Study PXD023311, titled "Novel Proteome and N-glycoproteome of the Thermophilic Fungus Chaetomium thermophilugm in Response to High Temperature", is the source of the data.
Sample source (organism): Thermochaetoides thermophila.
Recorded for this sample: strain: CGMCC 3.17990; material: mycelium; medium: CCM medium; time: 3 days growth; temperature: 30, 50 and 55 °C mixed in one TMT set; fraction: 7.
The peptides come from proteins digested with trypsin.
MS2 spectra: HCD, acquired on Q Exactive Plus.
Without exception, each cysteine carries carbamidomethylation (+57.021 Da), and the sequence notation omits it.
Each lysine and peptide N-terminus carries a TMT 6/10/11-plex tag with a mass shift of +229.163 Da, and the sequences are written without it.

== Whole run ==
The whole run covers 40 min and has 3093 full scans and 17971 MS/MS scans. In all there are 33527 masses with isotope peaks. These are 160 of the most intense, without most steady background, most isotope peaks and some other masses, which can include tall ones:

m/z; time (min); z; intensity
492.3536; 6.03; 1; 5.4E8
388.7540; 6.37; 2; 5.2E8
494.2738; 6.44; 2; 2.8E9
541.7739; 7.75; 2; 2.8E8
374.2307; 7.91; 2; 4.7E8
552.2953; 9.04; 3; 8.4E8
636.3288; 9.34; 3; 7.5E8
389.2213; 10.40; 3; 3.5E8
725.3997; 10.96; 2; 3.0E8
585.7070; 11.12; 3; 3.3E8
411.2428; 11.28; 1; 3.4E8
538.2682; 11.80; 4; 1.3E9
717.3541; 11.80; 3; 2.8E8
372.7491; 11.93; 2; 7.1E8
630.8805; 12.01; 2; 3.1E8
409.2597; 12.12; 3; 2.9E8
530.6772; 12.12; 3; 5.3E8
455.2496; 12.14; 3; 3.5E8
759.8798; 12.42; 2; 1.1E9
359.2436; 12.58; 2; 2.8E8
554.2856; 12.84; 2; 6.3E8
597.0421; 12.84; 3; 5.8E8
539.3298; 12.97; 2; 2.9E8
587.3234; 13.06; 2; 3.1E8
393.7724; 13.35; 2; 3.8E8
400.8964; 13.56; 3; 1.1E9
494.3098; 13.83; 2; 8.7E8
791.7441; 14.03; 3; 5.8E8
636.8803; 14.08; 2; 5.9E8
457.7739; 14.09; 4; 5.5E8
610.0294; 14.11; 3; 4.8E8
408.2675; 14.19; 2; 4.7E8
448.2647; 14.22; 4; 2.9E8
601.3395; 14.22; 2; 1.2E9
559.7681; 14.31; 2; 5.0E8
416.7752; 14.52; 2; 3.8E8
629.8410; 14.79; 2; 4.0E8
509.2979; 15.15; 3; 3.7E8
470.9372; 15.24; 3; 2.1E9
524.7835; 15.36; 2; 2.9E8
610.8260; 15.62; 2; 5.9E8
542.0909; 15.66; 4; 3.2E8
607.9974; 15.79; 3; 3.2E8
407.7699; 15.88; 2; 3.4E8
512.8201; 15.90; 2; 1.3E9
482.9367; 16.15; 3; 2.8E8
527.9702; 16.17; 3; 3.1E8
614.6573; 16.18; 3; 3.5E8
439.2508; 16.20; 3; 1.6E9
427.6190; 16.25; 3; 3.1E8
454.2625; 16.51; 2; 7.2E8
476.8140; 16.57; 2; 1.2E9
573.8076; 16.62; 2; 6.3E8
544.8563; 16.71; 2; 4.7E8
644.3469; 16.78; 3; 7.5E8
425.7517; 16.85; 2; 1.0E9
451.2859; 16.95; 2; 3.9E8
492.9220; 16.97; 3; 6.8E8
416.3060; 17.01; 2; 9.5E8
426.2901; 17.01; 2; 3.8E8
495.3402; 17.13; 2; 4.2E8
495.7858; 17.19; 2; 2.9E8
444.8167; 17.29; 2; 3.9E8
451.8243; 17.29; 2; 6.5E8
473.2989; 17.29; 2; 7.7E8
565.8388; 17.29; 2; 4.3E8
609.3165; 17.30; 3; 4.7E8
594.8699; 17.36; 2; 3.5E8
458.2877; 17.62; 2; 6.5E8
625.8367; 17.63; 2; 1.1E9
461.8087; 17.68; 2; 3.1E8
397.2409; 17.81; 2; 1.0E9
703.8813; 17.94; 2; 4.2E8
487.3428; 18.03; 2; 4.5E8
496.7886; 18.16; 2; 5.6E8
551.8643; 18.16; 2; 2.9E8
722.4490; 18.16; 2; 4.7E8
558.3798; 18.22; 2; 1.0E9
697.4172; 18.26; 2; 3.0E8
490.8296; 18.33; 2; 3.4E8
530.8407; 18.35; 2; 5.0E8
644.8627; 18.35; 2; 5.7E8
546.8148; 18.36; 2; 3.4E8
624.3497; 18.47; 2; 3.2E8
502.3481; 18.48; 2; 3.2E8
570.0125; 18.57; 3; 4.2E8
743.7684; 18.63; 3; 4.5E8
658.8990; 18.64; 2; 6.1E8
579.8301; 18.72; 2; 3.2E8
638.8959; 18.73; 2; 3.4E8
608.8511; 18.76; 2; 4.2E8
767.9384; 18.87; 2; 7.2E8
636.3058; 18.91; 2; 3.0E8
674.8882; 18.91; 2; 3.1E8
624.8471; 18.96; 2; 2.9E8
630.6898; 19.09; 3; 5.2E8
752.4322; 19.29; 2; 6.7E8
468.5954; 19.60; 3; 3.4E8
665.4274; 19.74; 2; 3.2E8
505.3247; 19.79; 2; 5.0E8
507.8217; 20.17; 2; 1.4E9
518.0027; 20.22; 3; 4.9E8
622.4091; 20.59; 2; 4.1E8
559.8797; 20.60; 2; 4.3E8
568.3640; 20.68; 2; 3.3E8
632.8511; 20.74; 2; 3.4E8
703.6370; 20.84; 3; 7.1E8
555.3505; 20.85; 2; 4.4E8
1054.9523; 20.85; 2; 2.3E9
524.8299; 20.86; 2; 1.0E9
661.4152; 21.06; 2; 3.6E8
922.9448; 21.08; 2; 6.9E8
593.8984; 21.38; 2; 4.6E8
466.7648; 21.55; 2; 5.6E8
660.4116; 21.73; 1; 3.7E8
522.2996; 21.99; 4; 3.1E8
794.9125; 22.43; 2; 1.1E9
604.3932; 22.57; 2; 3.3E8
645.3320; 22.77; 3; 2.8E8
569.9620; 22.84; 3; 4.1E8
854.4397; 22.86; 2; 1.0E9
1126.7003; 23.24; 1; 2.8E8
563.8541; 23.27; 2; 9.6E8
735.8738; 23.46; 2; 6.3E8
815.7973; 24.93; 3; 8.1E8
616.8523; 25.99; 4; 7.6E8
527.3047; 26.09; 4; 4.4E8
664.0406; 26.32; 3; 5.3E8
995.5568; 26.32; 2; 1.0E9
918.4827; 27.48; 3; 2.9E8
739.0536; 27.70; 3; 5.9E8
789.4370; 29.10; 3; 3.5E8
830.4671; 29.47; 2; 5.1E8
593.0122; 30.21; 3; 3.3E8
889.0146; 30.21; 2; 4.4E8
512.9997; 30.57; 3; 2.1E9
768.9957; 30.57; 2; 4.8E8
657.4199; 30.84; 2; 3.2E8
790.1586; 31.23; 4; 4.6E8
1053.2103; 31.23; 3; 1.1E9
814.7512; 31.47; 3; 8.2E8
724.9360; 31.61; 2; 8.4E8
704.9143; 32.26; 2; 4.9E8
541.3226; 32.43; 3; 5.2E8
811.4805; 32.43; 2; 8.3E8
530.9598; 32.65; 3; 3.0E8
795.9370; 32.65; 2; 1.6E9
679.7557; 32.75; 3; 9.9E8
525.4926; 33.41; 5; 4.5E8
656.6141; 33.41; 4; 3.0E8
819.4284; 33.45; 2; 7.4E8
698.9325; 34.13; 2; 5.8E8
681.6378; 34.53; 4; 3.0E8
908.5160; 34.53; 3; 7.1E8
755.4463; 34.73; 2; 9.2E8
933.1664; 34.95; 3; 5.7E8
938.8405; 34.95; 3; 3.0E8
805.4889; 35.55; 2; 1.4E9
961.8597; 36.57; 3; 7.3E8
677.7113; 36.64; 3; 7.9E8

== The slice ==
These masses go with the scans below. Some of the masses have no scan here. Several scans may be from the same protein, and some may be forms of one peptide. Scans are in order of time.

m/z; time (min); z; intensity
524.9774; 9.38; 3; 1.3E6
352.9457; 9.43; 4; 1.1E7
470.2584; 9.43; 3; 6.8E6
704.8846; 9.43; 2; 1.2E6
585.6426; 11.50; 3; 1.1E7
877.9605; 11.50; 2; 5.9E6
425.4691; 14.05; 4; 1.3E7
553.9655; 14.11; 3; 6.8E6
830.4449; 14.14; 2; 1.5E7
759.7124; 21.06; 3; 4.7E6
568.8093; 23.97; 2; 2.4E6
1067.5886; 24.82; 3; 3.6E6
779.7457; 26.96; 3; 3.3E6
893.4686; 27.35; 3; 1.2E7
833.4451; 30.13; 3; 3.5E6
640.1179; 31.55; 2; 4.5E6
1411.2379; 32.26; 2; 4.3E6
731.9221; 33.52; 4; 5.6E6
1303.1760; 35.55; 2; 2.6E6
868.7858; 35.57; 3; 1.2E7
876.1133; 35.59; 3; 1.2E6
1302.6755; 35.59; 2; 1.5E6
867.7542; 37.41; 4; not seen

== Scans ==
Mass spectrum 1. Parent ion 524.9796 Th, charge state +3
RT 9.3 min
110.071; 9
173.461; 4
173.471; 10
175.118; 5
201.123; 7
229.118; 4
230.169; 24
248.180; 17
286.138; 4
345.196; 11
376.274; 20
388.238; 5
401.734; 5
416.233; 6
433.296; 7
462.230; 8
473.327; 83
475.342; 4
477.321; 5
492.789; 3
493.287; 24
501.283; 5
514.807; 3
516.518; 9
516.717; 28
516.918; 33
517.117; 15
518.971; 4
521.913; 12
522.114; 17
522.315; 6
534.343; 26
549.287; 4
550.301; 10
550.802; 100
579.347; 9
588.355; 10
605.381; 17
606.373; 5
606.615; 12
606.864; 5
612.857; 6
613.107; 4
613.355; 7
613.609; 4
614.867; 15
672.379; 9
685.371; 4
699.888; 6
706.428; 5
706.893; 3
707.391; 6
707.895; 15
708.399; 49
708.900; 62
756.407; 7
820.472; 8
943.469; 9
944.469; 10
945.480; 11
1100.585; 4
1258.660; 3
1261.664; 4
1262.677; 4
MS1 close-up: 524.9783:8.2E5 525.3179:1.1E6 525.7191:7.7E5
Assignment: DAPKDDPK
Chance of being right: 50%
Peaks accounted for: whole tag (230.17), b1+ (345.20), y1+ (376.27), a2+ (388.24), b2+ (416.23), y2+ (473.33), b5++ (493.29), precursor-H2O+++ (518.97), b6++ (550.80), y6++ (579.35), y3+ (588.36), y7++ (614.87), y4-H2O+ (685.37), b6+ (1100.59)

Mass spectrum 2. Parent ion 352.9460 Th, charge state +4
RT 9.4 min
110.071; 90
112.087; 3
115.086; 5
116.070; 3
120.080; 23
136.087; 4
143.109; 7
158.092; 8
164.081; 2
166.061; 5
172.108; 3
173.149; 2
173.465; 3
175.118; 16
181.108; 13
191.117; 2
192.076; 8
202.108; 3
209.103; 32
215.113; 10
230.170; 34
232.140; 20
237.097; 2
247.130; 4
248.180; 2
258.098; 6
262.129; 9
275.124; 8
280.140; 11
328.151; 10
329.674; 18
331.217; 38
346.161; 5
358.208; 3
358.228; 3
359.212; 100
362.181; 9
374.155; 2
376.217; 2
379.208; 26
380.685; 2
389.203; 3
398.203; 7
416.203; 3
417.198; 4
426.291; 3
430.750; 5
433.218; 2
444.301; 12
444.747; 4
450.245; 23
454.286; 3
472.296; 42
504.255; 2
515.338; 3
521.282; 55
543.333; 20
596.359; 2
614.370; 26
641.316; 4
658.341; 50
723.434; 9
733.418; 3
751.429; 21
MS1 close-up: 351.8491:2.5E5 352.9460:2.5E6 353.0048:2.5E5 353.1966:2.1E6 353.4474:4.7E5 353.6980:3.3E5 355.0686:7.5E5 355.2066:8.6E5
Assignment: ELAAHHAAFGR
Chance of being right: 99%
Peaks accounted for: imm(H) (110.07), imm(R-NH3) (112.09), imm(F) (120.08), y1-NH3+ (158.09), y1+ (175.12), int. AH-CO (181.11), int. AH (209.10), y2-NH3+ (215.11), whole tag (230.17), y2+ (232.14), int. HH-CO (247.13), int. HH (275.12), int. AAH (280.14), y6++ (329.67), a1+ (331.22), int. AHH (346.16), b1+ (359.21), y3-NH3+ (362.18), b5++ (376.22), y3+ (379.21), y7++ (398.20), int. AAHH (417.20), y4-NH3+ (433.22), a2+ (444.30), b6++ (444.75), y4+ (450.25), b2-H2O+ (454.29), b2+ (472.30), y5-NH3+ (504.26), a3+ (515.34), y5+ (521.28), b3+ (543.33), b4-H2O+ (596.36), b4+ (614.37), y6-NH3+ (641.32), y6+ (658.34), a5+ (723.43), b5-H2O+ (733.42), b5+ (751.43)

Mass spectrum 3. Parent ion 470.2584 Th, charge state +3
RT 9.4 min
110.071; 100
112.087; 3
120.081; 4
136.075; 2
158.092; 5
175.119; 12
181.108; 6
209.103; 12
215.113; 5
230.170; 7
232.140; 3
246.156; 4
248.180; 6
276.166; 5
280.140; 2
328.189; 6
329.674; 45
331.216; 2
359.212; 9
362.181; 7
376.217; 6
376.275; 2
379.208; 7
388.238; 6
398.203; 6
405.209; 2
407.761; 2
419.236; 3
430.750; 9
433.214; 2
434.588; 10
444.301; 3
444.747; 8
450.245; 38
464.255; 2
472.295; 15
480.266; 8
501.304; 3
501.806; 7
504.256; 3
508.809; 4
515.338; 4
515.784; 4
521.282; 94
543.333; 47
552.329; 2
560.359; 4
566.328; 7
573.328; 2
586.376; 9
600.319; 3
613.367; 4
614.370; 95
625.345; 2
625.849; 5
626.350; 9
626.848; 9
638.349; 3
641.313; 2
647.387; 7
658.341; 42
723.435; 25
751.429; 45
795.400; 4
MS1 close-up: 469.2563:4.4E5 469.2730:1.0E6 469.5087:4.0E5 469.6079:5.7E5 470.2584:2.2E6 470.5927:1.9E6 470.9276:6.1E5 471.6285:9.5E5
The same neutral mass as scan 2, at another charge and at about the same time. The peaks in common include that scan's y1+, y2+, y3+, y4+, y5+, y6+, y6++ and y7++.
Assignment: ELAAHHAAFGR
Chance of being right: 99%
Peaks accounted for: imm(H) (110.07), imm(R-NH3) (112.09), imm(F) (120.08), y1-NH3+ (158.09), y1+ (175.12), int. AH-CO (181.11), int. AH (209.10), y2-NH3+ (215.11), whole tag (230.17), y2+ (232.14), int. AAH (280.14), y6++ (329.67), a1+ (331.22), b1+ (359.21), y3-NH3+ (362.18), b5++ (376.22), y3+ (379.21), y7++ (398.20), y4-NH3+ (433.21), a2+ (444.30), b6++ (444.75), y4+ (450.25), precursor-H2O+++ (464.26), b2+ (472.30), b7++ (480.27), y5-NH3+ (504.26), a3+ (515.34), b8++ (515.78), y5+ (521.28), b3+ (543.33), a4+ (586.38), b4+ (614.37), y6-NH3+ (641.31), y6+ (658.34), a5+ (723.44), b5+ (751.43), y7+ (795.40)

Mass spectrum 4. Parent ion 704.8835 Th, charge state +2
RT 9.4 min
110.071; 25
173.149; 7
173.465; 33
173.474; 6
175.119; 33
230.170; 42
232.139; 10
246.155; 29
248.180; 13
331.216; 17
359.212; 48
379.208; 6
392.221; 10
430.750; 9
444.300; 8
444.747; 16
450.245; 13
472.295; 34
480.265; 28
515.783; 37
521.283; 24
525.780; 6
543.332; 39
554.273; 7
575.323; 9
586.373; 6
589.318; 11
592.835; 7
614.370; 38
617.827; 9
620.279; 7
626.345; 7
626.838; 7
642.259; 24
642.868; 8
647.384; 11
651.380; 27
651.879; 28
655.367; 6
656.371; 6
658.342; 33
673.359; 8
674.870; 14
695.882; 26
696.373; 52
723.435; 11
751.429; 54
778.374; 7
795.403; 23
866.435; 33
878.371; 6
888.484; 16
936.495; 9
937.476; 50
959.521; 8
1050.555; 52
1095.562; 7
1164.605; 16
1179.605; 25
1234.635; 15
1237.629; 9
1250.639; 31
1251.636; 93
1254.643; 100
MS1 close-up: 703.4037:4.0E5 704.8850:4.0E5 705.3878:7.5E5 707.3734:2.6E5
The same neutral mass as scan 3, at another charge and at about the same time. The peaks in common include scan 3's b8++, y1+, y2+, y3+, y4+, y5+, y6+ and y7+.
Assignment: ELAAHHAAFGR
Chance of being right: 99%
Peaks accounted for: imm(H) (110.07), y1+ (175.12), whole tag (230.17), y2+ (232.14), a1+ (331.22), b1+ (359.21), y3+ (379.21), a2+ (444.30), b6++ (444.75), y4+ (450.25), b2+ (472.30), b7++ (480.27), b8++ (515.78), y5+ (521.28), y10++ (525.78), b3+ (543.33), a4+ (586.37), b9++ (589.32), b4+ (614.37), b10++ (617.83), y6+ (658.34), precursor-H2O++ (695.88), precursor-NH3++ (696.37), a5+ (723.44), b5+ (751.43), y7-NH3+ (778.37), y7+ (795.40), y8+ (866.44), b6+ (888.48), y9+ (937.48), b7+ (959.52), y10+ (1050.56)

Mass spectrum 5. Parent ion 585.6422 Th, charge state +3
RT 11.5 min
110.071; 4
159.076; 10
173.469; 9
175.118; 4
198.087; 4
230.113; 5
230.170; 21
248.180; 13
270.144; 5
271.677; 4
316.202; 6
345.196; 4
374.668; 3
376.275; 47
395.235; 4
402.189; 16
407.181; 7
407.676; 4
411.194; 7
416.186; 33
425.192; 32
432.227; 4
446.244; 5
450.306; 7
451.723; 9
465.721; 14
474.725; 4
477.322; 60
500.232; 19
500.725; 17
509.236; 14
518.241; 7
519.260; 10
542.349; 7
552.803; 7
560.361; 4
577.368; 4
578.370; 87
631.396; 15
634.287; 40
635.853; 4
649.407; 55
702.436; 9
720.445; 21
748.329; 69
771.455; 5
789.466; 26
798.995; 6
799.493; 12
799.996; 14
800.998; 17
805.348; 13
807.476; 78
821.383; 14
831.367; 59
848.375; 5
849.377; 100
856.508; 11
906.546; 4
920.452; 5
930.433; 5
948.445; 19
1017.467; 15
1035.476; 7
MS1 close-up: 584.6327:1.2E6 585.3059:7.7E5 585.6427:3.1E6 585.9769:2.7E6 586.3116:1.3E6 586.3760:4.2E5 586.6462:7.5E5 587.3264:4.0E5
Assignment: DSSDNTVSAATTK
Chance of being right: 99%
Peaks accounted for: int. SA (159.08), int. SAA (230.11), whole tag (230.17), y4-H2O++ (316.20), b1+ (345.20), y1+ (376.28), y6-H2O++ (395.24), b2+ (432.23), y2+ (477.32), b3+ (519.26), y9-NH3++ (552.80), y3-H2O+ (560.36), y3+ (578.37), y4-H2O+ (631.40), b4+ (634.29), y4+ (649.41), y5-H2O+ (702.44), y5+ (720.45), b5+ (748.33), y6-H2O+ (789.47), y6+ (807.48), a6+ (821.38), b6-H2O+ (831.37), b6+ (849.38), y7+ (906.55), a7+ (920.45), b7-H2O+ (930.43), b7+ (948.45), b8-H2O+ (1017.47), b8+ (1035.48)

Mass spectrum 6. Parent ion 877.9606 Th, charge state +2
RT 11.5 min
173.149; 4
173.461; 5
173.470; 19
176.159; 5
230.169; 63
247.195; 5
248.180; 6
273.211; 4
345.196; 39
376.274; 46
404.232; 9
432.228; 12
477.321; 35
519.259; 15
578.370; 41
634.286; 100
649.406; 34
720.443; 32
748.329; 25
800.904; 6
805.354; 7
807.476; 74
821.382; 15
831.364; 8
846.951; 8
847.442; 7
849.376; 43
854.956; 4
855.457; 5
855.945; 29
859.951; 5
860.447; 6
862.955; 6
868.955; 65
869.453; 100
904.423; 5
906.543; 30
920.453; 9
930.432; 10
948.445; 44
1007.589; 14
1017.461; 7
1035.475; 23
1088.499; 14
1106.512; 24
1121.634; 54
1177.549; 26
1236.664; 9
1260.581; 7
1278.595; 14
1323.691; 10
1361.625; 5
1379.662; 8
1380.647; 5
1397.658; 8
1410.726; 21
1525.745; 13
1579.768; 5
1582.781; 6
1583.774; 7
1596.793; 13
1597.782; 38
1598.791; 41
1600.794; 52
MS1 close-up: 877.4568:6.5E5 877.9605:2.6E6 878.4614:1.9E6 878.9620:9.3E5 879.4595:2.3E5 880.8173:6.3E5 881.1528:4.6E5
The same neutral mass as scan 5, in a different charge state and at about the same time. The peaks in common include scan 5's b8+, y1+, y2+, y3+, y4+, y5+, y6+ and y7+.
Assignment: DSSDNTVSAATTK
Chance of being right: 99%
Peaks accounted for: whole tag (230.17), b1+ (345.20), y1+ (376.27), a2+ (404.23), b2+ (432.23), y2+ (477.32), b3+ (519.26), y3+ (578.37), b4+ (634.29), y4+ (649.41), y5+ (720.44), b5+ (748.33), y6+ (807.48), a6+ (821.38), b6-H2O+ (831.36), b6+ (849.38), precursor-H2O++ (868.96), precursor-NH3++ (869.45), y7+ (906.54), a7+ (920.45), b7-H2O+ (930.43), b7+ (948.45), y8+ (1007.59), b8-H2O+ (1017.46), b8+ (1035.48), b9-H2O+ (1088.50), b9+ (1106.51), y9+ (1121.63), b10+ (1177.55), y10+ (1236.66), b11-H2O+ (1260.58), b11+ (1278.60), y11+ (1323.69), b12-H2O+ (1361.63), y12+ (1410.73)

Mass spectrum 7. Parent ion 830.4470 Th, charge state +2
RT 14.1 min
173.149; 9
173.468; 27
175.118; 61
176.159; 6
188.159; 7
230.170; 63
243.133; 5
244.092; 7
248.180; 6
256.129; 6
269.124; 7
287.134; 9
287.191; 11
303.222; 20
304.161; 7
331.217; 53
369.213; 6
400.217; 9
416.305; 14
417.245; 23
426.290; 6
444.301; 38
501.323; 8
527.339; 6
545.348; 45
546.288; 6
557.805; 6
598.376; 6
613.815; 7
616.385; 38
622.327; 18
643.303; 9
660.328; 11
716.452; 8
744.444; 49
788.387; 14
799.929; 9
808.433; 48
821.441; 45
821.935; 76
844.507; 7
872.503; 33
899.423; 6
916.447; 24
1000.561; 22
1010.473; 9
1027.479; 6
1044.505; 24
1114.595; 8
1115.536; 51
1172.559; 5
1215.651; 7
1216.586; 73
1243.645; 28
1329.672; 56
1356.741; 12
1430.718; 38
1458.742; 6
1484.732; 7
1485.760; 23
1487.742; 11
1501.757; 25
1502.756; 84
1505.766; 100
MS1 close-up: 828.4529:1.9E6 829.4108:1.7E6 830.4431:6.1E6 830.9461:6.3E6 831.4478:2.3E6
Assignment: TLTAQQQNELER
Chance of being right: 99%
Peaks accounted for: y1+ (175.12), whole tag (230.17), int. EL (243.13), int. NE (244.09), y2-NH3+ (287.13), a1+ (303.22), y2+ (304.16), b1+ (331.22), y3-NH3+ (400.22), a2+ (416.31), y3+ (417.25), b2-H2O+ (426.29), b2+ (444.30), b3-H2O+ (527.34), b3+ (545.35), y4+ (546.29), b4-H2O+ (598.38), b4+ (616.39), y5-NH3+ (643.30), y5+ (660.33), a5+ (716.45), b5+ (744.44), y6+ (788.39), precursor-H2O++ (821.44), precursor-NH3++ (821.94), a6+ (844.51), b6+ (872.50), y7-NH3+ (899.42), y7+ (916.45), b7+ (1000.56), y8-NH3+ (1027.48), y8+ (1044.51), b8+ (1114.60), y9+ (1115.54), a9+ (1215.65), y10+ (1216.59), b9+ (1243.65), y11+ (1329.67), b10+ (1356.74), b11+ (1485.76)

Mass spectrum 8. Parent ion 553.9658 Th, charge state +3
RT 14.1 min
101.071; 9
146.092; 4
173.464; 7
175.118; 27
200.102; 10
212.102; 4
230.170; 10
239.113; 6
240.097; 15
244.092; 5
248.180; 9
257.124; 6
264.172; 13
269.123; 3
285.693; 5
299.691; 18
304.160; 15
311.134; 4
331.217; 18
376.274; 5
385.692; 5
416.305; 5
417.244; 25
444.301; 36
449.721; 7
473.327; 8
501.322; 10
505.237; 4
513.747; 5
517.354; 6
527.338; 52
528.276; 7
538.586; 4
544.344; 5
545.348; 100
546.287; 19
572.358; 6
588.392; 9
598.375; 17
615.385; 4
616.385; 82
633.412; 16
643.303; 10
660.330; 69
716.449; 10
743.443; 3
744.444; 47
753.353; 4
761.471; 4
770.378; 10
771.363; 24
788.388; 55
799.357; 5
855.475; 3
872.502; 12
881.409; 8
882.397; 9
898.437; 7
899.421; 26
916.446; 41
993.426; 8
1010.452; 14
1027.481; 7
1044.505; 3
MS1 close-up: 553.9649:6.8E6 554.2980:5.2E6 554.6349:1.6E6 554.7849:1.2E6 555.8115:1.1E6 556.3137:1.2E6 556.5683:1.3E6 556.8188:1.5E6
Same neutral mass as scan 7, in a different charge state and at about the same time. Recurring here: that scan's y1+, y2+, y3+, y4+, y5+, y6+, y7+ and y8+.
Assignment: TLTAQQQNELER
Chance of being right: 99%
Peaks accounted for: imm(Q) (101.07), y1+ (175.12), int. AQ (200.10), whole tag (230.17), int. NE (244.09), int. QQ (257.12), y2+ (304.16), b1+ (331.22), y6-H2O++ (385.69), a2+ (416.31), y3+ (417.24), b2+ (444.30), y7-H2O++ (449.72), y8-H2O++ (513.75), a3+ (517.35), b3-H2O+ (527.34), y4-H2O+ (528.28), b3+ (545.35), y4+ (546.29), a4+ (588.39), b4-H2O+ (598.38), b4+ (616.39), y5-NH3+ (643.30), y5+ (660.33), a5+ (716.45), b5+ (744.44), y6-H2O+ (770.38), y6-NH3+ (771.36), y6+ (788.39), b6-NH3+ (855.48), b6+ (872.50), y7-H2O+ (898.44), y7-NH3+ (899.42), y7+ (916.45), y8-NH3+ (1027.48), y8+ (1044.51)

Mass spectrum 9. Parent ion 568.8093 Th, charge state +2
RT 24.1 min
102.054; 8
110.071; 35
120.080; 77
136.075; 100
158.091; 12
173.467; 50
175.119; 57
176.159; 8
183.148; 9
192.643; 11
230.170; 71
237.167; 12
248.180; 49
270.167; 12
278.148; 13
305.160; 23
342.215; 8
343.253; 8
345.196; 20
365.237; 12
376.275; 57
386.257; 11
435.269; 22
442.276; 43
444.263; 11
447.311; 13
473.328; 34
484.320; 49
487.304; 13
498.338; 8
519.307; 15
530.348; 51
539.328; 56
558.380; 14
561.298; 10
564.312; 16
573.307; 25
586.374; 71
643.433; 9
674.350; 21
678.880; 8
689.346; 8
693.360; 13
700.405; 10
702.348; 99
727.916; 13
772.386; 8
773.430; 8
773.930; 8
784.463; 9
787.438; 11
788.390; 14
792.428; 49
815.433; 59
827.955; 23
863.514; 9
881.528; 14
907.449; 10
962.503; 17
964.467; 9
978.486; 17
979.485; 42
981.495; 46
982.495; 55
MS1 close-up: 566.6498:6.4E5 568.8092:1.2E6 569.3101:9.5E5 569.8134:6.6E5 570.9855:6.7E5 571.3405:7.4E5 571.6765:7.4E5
Assignment: EVDEIFR
Chance of being right: 30%
Peaks accounted for: imm(E) (102.05), imm(F) (120.08), y1-NH3+ (158.09), y1+ (175.12), whole tag (230.17), y2-NH3+ (305.16), y3+ (435.27), y4+ (564.31), b3+ (573.31), a4+ (674.35), b4+ (702.35), a5+ (787.44), b5+ (815.43), b6+ (962.50)

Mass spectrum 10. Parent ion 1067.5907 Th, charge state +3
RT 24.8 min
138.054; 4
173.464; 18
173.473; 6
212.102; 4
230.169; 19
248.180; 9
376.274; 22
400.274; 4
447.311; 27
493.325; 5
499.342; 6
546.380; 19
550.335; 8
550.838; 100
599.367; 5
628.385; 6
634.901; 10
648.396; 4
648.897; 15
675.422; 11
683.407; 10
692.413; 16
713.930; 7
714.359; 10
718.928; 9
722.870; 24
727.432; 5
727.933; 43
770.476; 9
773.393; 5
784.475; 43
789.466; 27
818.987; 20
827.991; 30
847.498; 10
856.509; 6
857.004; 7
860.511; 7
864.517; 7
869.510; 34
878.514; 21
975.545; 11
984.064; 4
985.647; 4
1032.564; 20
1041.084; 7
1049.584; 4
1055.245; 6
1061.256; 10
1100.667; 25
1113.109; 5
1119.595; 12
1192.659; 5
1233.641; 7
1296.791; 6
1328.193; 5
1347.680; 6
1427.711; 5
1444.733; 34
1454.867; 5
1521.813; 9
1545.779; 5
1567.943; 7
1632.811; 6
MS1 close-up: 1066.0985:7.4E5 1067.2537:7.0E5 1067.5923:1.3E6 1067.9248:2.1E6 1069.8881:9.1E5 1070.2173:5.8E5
Assignment: GIVEKDPVSAISTPNNSGWNEVAK isolated at M+1
Chance of being right: 99%
Peaks accounted for: int. PN (212.10), whole tag (230.17), y1+ (376.27), b2+ (400.27), y2+ (447.31), b5++ (493.33), b3+ (499.34), y3+ (546.38), b6++ (550.84), b7++ (599.37), b4+ (628.39), b8++ (648.90), y4+ (675.42), b9-H2O++ (683.41), b9++ (692.41), y11-NH3++ (714.36), b10-H2O++ (718.93), y11++ (722.87), b10++ (727.93), y12++ (773.39), b11++ (784.48), y5+ (789.47), b12-H2O++ (818.99), b12++ (827.99), b13-H2O++ (869.51), b13++ (878.51), y6+ (975.55), b15++ (984.06), b5+ (985.65), y7+ (1032.56), b16++ (1041.08), precursor-H2O+++ (1061.26), b6+ (1100.67), b18++ (1113.11), y8+ (1119.60), y9+ (1233.64), b8+ (1296.79), y10+ (1347.68), y11-NH3+ (1427.71), y11+ (1444.73), b10+ (1454.87), y12+ (1545.78), b11+ (1567.94), y13+ (1632.81)

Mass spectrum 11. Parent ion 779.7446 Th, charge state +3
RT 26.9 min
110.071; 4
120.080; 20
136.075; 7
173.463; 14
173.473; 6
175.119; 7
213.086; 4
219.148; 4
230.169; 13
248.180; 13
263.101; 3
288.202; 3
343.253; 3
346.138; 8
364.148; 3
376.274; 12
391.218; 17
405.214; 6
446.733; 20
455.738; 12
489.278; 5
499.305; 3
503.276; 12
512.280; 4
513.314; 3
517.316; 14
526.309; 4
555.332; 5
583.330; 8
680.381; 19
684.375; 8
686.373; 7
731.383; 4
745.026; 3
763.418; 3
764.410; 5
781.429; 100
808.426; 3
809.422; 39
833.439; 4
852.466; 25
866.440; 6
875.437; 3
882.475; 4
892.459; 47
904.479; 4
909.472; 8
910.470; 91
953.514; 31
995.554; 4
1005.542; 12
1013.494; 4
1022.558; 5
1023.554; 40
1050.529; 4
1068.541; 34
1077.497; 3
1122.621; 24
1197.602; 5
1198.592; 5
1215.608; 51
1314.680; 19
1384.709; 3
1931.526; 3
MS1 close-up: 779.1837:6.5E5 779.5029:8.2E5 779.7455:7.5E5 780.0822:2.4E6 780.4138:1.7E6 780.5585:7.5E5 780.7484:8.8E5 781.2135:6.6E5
Assignment: SLSYETIVFDTAPTGHTLR
Chance of being right: 99%
Peaks accounted for: imm(H) (110.07), imm(F) (120.08), imm(Y) (136.08), y1+ (175.12), whole tag (230.17), int. FD (263.10), y2+ (288.20), int. FDT-H2O (346.14), int. FDT (364.15), y7++ (391.22), b3-H2O+ (499.31), b3+ (517.32), y4+ (526.31), y5+ (583.33), b4+ (680.38), y6+ (684.38), y7-H2O+ (763.42), y7-NH3+ (764.41), y7+ (781.43), b5+ (809.42), y8+ (852.47), a6+ (882.48), b6-H2O+ (892.46), b6+ (910.47), y9+ (953.51), a7+ (995.55), b7-H2O+ (1005.54), b7+ (1023.55), y10-H2O+ (1050.53), y10+ (1068.54), b8+ (1122.62), y11-H2O+ (1197.60), y11-NH3+ (1198.59), y11+ (1215.61), y12+ (1314.68), b10+ (1384.71)

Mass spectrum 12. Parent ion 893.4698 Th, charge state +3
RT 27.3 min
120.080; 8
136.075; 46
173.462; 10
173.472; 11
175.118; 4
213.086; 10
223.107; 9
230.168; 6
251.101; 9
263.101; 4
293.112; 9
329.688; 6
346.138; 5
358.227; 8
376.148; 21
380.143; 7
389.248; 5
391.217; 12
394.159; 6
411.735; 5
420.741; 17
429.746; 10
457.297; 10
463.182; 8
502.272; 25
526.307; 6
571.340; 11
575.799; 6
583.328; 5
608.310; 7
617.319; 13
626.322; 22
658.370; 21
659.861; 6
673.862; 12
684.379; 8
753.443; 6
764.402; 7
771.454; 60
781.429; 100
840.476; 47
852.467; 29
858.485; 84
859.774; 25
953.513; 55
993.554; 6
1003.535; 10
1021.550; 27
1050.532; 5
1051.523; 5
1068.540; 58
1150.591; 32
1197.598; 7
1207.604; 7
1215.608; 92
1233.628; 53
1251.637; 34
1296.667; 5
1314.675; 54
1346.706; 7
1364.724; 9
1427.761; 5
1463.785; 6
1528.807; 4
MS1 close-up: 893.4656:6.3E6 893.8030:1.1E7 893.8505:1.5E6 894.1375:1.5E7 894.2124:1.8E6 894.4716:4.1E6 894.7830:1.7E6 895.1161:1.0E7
Relative to scan 11, the neutral mass is about 341.18 Da heavier. The peaks in common include that scan's y6+, y7+, y7++, y8+, y9+, y10+, y11+ and y12+. Shifted by that mass: that scan's b3+ to 858.49 (b6+ here), b4+ to 1021.55 (b7+ here), b5+ to 1150.59 (b8+ here), b6+ to 1251.64 (b9+ here), b7+ to 1364.72 (b10+ here).
Assignment: QVNSLSYETIVFDTAPTGHTLR
Chance of being right: 99%
Peaks accounted for: imm(F) (120.08), imm(Y) (136.08), y1+ (175.12), int. SY-CO (223.11), whole tag (230.17), int. SY (251.10), int. FD (263.10), int. YE (293.11), b1+ (358.23), int. YET-H2O (376.15), int. SYE (380.14), y3+ (389.25), y7++ (391.22), int. YET (394.16), b2+ (457.30), y4+ (526.31), b3+ (571.34), y5+ (583.33), y11++ (608.31), b4+ (658.37), y6+ (684.38), b5-H2O+ (753.44), y7-NH3+ (764.40), b5+ (771.45), y7+ (781.43), b6-H2O+ (840.48), y8+ (852.47), b6+ (858.49), y9+ (953.51), a7+ (993.55), b7-H2O+ (1003.54), b7+ (1021.55), y10-H2O+ (1050.53), y10-NH3+ (1051.52), y10+ (1068.54), b8+ (1150.59), y11-H2O+ (1197.60), y11+ (1215.61), b9-H2O+ (1233.63), b9+ (1251.64), y12-H2O+ (1296.67), y12+ (1314.68), b10-H2O+ (1346.71), b10+ (1364.72), y13+ (1427.76), b11+ (1463.79), y14+ (1528.81)

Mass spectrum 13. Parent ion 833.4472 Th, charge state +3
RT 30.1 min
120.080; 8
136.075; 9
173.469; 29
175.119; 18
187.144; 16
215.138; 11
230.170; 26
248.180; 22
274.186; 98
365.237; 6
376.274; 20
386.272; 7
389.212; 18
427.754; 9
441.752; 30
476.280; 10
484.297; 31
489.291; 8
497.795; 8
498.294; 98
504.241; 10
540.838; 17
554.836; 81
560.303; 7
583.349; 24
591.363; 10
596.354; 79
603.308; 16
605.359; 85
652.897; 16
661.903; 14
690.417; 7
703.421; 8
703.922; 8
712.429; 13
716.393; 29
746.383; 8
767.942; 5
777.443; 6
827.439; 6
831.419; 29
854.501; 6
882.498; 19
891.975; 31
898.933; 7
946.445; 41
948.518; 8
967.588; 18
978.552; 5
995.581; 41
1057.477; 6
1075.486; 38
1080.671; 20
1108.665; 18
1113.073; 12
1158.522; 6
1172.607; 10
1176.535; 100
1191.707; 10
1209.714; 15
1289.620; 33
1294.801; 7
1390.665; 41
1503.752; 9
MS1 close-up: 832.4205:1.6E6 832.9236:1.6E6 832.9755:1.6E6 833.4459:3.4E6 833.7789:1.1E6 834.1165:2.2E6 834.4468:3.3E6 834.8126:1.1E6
Assignment: RPGGSPTLITITEDDLVDDVR
Chance of being right: 99%
Peaks accounted for: y1+ (175.12), int. TL-CO (187.14), int. TL (215.14), whole tag (230.17), y2+ (274.19), b1+ (386.27), y3+ (389.21), b7++ (441.75), b8-H2O++ (489.29), b8++ (498.29), y4+ (504.24), b9++ (554.84), b10-H2O++ (596.35), y5+ (603.31), b10++ (605.36), b11-H2O++ (652.90), b11++ (661.90), b12-H2O++ (703.42), b12-H2O++ M+1 (703.92), b12++ (712.43), y6+ (716.39), b13-H2O++ (767.94), precursor-H2O+++ (827.44), y7+ (831.42), a7+ (854.50), b7+ (882.50), b15++ (891.98), y8+ (946.45), b16++ (948.52), a8+ (967.59), b8-NH3+ (978.55), b8+ (995.58), y9-H2O+ (1057.48), y9+ (1075.49), a9+ (1080.67), b9+ (1108.67), b19++ (1113.07), y10-H2O+ (1158.52), y10+ (1176.54), b10-H2O+ (1191.71), b10+ (1209.71), y11+ (1289.62), y12+ (1390.67), y13+ (1503.75)

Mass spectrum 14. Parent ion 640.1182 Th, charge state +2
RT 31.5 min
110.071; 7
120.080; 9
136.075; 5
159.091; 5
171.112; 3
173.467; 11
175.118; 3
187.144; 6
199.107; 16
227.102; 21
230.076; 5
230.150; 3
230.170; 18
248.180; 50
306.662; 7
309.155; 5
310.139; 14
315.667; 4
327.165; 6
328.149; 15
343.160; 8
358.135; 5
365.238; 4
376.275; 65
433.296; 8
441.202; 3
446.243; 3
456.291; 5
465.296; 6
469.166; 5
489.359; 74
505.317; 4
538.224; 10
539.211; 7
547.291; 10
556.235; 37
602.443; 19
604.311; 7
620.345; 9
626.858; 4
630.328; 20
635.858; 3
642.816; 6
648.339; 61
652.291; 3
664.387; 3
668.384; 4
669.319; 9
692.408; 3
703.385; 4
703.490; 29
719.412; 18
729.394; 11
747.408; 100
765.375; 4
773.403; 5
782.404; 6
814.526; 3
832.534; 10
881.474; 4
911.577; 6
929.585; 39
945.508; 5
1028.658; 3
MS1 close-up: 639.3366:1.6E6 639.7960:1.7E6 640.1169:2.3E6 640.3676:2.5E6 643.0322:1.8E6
Assignment: none found

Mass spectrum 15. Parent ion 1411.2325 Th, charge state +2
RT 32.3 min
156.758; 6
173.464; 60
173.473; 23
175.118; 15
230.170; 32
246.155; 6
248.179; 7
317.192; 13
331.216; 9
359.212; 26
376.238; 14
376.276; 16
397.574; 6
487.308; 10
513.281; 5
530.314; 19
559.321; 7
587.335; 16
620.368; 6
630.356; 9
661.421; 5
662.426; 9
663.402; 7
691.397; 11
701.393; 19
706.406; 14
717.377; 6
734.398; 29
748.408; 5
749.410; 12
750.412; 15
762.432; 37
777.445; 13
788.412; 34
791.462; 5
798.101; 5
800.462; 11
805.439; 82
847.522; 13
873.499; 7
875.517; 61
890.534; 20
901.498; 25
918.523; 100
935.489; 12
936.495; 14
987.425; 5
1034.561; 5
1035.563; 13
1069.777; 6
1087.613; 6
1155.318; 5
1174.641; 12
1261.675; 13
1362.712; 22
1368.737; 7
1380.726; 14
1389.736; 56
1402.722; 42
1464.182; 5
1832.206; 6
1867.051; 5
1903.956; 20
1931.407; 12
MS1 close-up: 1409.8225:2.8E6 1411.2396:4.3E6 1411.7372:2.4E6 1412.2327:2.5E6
Assignment: no confident match

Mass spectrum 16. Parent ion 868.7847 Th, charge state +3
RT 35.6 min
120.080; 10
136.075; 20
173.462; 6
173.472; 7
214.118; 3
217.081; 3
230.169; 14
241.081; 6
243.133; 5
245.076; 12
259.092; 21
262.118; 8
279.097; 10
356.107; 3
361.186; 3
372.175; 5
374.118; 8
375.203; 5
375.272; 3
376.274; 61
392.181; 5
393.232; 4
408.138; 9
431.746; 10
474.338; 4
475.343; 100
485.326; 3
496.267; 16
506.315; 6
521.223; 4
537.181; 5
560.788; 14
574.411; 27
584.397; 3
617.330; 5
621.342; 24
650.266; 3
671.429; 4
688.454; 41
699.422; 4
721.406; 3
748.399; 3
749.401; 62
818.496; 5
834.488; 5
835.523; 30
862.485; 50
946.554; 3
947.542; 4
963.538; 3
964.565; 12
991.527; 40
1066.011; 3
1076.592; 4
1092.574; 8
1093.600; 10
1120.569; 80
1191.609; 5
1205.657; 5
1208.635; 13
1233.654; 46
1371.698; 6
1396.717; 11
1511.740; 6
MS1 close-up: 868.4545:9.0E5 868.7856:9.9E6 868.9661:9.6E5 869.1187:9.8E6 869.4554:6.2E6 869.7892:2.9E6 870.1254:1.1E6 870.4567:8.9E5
Assignment: YLDQIEELYDEEFNVVK
Chance of being right: 99%
Peaks accounted for: imm(F) (120.08), imm(Y) (136.08), int. NV (214.12), int. DE-CO (217.08), whole tag (230.17), int. EE-H2O (241.08), int. IE (243.13), int. DE (245.08), int. EE (259.09), int. FN (262.12), int. YD (279.10), int. DEE-H2O (356.11), int. FNV (361.19), int. IEE (372.18), int. DEE (374.12), y1+ (376.27), int. LYD (392.18), b1+ (393.23), int. YDE (408.14), y2+ (475.34), b2+ (506.32), int. ELYD (521.22), int. YDEE (537.18), y3+ (574.41), b3+ (621.34), y4-NH3+ (671.43), y4+ (688.45), a4+ (721.41), b4+ (749.40), y5-NH3+ (818.50), a5+ (834.49), y5+ (835.52), b5+ (862.49), y6-H2O+ (946.55), y6-NH3+ (947.54), a6+ (963.54), y6+ (964.57), b6+ (991.53), a7+ (1092.57), y7+ (1093.60), b7+ (1120.57), y8-NH3+ (1191.61), a8+ (1205.66), y8+ (1208.64), b8+ (1233.65), y9+ (1371.70), b9+ (1396.72), b10+ (1511.74)

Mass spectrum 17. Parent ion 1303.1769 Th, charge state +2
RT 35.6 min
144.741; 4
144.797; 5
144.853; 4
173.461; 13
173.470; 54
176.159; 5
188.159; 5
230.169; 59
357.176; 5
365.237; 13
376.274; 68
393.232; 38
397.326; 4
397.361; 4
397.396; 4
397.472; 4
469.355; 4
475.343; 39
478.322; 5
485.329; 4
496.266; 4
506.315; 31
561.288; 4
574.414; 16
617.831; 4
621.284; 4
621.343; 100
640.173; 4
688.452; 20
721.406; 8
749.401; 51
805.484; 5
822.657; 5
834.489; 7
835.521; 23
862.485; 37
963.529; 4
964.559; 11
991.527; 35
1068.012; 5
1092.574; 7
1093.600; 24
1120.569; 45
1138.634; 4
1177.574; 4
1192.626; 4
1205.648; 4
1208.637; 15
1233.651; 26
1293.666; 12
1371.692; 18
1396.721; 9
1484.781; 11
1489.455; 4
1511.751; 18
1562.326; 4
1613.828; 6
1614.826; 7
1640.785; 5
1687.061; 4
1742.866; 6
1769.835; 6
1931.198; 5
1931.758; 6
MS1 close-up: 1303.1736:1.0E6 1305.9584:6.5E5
Assignment: YLDQIEELYDEEFNVVK isolated at M+1
Chance of being right: 99%
Peaks accounted for: whole tag (230.17), int. LDQ (357.18), a1+ (365.24), y1+ (376.27), b1+ (393.23), y2+ (475.34), a2+ (478.32), b2+ (506.32), y3+ (574.41), b3+ (621.34), y4+ (688.45), a4+ (721.41), b4+ (749.40), a5+ (834.49), y5+ (835.52), b5+ (862.49), a6+ (963.53), y6+ (964.56), b6+ (991.53), a7+ (1092.57), y7+ (1093.60), b7+ (1120.57), y8+ (1208.64), b8+ (1233.65), precursor-H2O++ (1293.67), y9+ (1371.69), b9+ (1396.72), y10+ (1484.78), b10+ (1511.75), y11+ (1613.83), y11+ M+1 (1614.83), b11+ (1640.79), y12+ (1742.87), b12+ (1769.84)

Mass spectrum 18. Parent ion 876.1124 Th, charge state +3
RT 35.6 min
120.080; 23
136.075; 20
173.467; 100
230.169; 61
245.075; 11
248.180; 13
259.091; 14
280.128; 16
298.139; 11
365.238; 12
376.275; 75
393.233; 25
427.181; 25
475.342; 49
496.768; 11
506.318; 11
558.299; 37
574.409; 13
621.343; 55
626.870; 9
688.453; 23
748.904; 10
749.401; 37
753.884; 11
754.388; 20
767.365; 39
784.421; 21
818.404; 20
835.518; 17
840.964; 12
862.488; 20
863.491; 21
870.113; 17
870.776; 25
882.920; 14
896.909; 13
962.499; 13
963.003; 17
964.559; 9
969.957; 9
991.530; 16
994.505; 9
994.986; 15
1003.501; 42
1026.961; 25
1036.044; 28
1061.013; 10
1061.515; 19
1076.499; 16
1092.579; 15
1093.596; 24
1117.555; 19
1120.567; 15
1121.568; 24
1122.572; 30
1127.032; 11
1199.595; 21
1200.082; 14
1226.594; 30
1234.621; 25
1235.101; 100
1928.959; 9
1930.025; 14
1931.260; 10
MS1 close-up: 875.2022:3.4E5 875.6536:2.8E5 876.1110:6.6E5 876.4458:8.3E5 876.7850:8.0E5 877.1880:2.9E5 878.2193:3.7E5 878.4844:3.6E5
Against scan 16, this peptide measures about 21.98 Da heavier. Shared peaks include scan 16's b7+, y1+, y2+, y3+, y4+, y5+, y6+ and y7+.
Assignment: YLDQIEELYDEEFNVVK + a sodium ion in place of a proton (+21.982 Da) (site open)
Chance of being right: 90%
Peaks accounted for: imm(F) (120.08), imm(Y) (136.08), whole tag (230.17), int. EE (259.09), a1+ (365.24), y1+ (376.28), b1+ (393.23), y2+ (475.34), b2+ (506.32), y3+ (574.41), b3+ (621.34), y4+ (688.45), b4+ (749.40), y10++ (753.88), y10++ M+1 (754.39), y11++ (818.40), y5+ (835.52), b5+ (862.49), b5+ M+1 (863.49), precursor-H2O+++ (870.11), y12++ (882.92), y6+ (964.56), b6+ (991.53), y14-H2O++ (994.51), y14-NH3++ (994.99), y14++ (1003.50), y15++ (1061.01), y15++ M+1 (1061.52), a7+ (1092.58), y7+ (1093.60), y16++ (1117.56), b7+ (1120.57)

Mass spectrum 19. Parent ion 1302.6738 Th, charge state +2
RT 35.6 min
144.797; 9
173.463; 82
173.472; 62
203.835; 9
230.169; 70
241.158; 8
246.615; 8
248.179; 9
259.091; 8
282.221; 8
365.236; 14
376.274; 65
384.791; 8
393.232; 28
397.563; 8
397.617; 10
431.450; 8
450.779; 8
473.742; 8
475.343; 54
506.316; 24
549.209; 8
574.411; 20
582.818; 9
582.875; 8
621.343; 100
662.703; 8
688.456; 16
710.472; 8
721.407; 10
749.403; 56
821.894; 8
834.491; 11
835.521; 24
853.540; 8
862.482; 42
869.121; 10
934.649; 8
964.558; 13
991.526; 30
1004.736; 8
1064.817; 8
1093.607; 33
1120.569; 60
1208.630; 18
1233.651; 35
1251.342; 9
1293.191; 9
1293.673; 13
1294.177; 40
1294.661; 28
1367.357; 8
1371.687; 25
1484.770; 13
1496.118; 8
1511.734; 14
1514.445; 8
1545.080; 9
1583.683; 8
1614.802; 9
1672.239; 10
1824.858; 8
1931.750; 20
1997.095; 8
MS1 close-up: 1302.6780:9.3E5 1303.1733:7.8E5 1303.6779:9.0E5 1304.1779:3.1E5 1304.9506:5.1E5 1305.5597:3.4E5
Same neutral mass as scan 16, in a different charge state and at about the same time. The peaks in common include scan 16's y2+, y3+, y4+, y5+, y6+, y7+, y8+ and y9+.
Assignment: YLDQIEELYDEEFNVVK
Chance of being right: 99%
Peaks accounted for: whole tag (230.17), int. EE (259.09), a1+ (365.24), y1+ (376.27), b1+ (393.23), y2+ (475.34), b2+ (506.32), y3+ (574.41), b3+ (621.34), y4+ (688.46), a4+ (721.41), b4+ (749.40), a5+ (834.49), y5+ (835.52), b5+ (862.48), y6+ (964.56), b6+ (991.53), y7+ (1093.61), b7+ (1120.57), y8+ (1208.63), b8+ (1233.65), precursor-H2O++ (1293.67), precursor-H2O++ M+1 (1294.18), y9+ (1371.69), y10+ (1484.77), b10+ (1511.73)

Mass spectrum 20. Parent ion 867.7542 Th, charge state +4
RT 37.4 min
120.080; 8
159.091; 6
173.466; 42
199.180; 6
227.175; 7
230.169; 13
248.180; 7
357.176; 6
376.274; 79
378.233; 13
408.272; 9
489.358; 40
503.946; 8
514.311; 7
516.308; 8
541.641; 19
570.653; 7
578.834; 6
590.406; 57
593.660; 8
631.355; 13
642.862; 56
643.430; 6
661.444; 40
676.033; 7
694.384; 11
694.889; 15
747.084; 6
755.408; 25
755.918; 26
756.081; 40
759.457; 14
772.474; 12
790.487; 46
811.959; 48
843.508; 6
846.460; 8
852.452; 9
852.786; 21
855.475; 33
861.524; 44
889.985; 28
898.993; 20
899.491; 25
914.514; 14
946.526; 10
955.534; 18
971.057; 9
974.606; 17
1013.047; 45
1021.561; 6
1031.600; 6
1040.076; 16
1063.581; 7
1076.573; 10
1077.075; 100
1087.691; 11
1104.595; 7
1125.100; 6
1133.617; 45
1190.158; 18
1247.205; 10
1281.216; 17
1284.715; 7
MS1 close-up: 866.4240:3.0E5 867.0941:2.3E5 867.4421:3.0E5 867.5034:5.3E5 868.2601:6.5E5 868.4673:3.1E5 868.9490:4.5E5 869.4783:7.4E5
Assignment: DLKPDEQPQLSSLDQIILLAEATIK isolated at M+2
Chance of being right: 99%
Peaks accounted for: int. II-CO (199.18), int. II (227.18), whole tag (230.17), int. LDQ (357.18), y1+ (376.27), b3++ (408.27), y2+ (489.36), b5++ (514.31), b6++ (578.83), y3+ (590.41), b7++ (642.86), y4-H2O+ (643.43), y4+ (661.44), y5-H2O+ (772.47), y5+ (790.49), b10++ (811.96), y6-H2O+ (843.51), b11++ (855.48), y6+ (861.52), b12-H2O++ (889.99), b12++ (898.99), b12++ M+1 (899.49), b13-H2O++ (946.53), b13++ (955.53), y7+ (974.61), b14++ (1013.05), b15++ (1077.08), y8+ (1087.69), b16-NH3++ (1125.10), b16++ (1133.62), b17++ (1190.16), b7+ (1284.72)

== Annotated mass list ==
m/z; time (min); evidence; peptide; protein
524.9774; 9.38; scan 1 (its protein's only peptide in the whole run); DAPKDDPK (uncertain); Uncharacterized protein (G0SG35), if the peptide is right (rests on one peptide)
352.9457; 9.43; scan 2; ELAAHHAAFGR; GYF domain-containing protein (G0SG34)
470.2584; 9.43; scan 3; ELAAHHAAFGR; GYF domain-containing protein (G0SG34)
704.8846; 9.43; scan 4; ELAAHHAAFGR; GYF domain-containing protein (G0SG34)
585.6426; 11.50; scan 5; DSSDNTVSAATTK; GYF domain-containing protein (G0SG34)
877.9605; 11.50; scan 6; DSSDNTVSAATTK; GYF domain-containing protein (G0SG34)
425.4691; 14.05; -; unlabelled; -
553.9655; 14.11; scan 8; TLTAQQQNELER; GYF domain-containing protein (G0SG34)
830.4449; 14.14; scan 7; TLTAQQQNELER; GYF domain-containing protein (G0SG34)
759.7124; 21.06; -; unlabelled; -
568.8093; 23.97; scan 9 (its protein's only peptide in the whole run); EVDEIFR (only a guess); Putative amino acid transporter protein (G0S1H5), if the peptide is right (rests on one peptide)
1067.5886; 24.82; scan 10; GIVEKDPVSAISTPNNSGWNEVAK isolated at M+1; GYF domain-containing protein (G0SG34)
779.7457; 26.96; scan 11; SLSYETIVFDTAPTGHTLR; Arsenite translocating ATPase-like protein (G0SFE0)
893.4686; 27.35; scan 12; QVNSLSYETIVFDTAPTGHTLR; Arsenite translocating ATPase-like protein (G0SFE0)
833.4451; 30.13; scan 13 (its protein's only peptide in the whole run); RPGGSPTLITITEDDLVDDVR; Putative response regulator protein (G0S0V7) (rests on one peptide)
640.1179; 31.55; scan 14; unlabelled; -
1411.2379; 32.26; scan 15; unlabelled; -
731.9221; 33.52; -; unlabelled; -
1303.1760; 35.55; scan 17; YLDQIEELYDEEFNVVK isolated at M+1; Arsenite translocating ATPase-like protein (G0SFE0)
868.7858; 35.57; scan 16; YLDQIEELYDEEFNVVK; Arsenite translocating ATPase-like protein (G0SFE0)
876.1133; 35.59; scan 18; YLDQIEELYDEEFNVVK with a sodium ion in place of a proton (+21.982 Da) (unlocalised); Arsenite translocating ATPase-like protein (G0SFE0)
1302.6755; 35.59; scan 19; YLDQIEELYDEEFNVVK; Arsenite translocating ATPase-like protein (G0SFE0)
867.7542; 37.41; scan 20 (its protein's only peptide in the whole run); DLKPDEQPQLSSLDQIILLAEATIK isolated at M+2; Uncharacterized protein (G0SG35) (rests on one peptide)

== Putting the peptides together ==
- Scans 2, 3, 4, 5, 6, 7, 8 and 10: 4 peptides of GYF domain-containing protein (CTHT_0064880, G0SG34, Chaetomium thermophilum). These scans cover residues 367-379, 808-819, 833-843 and 1455-1478 of its 1505 residues.
- Scans 11, 12, 16, 17, 18 and 19: 3 peptides of Arsenite translocating ATPase-like protein (CTHT_0061710, G0SFE0, Chaetomium thermophilum). These scans cover residues 144-165 and 294-310 of its 339 residues.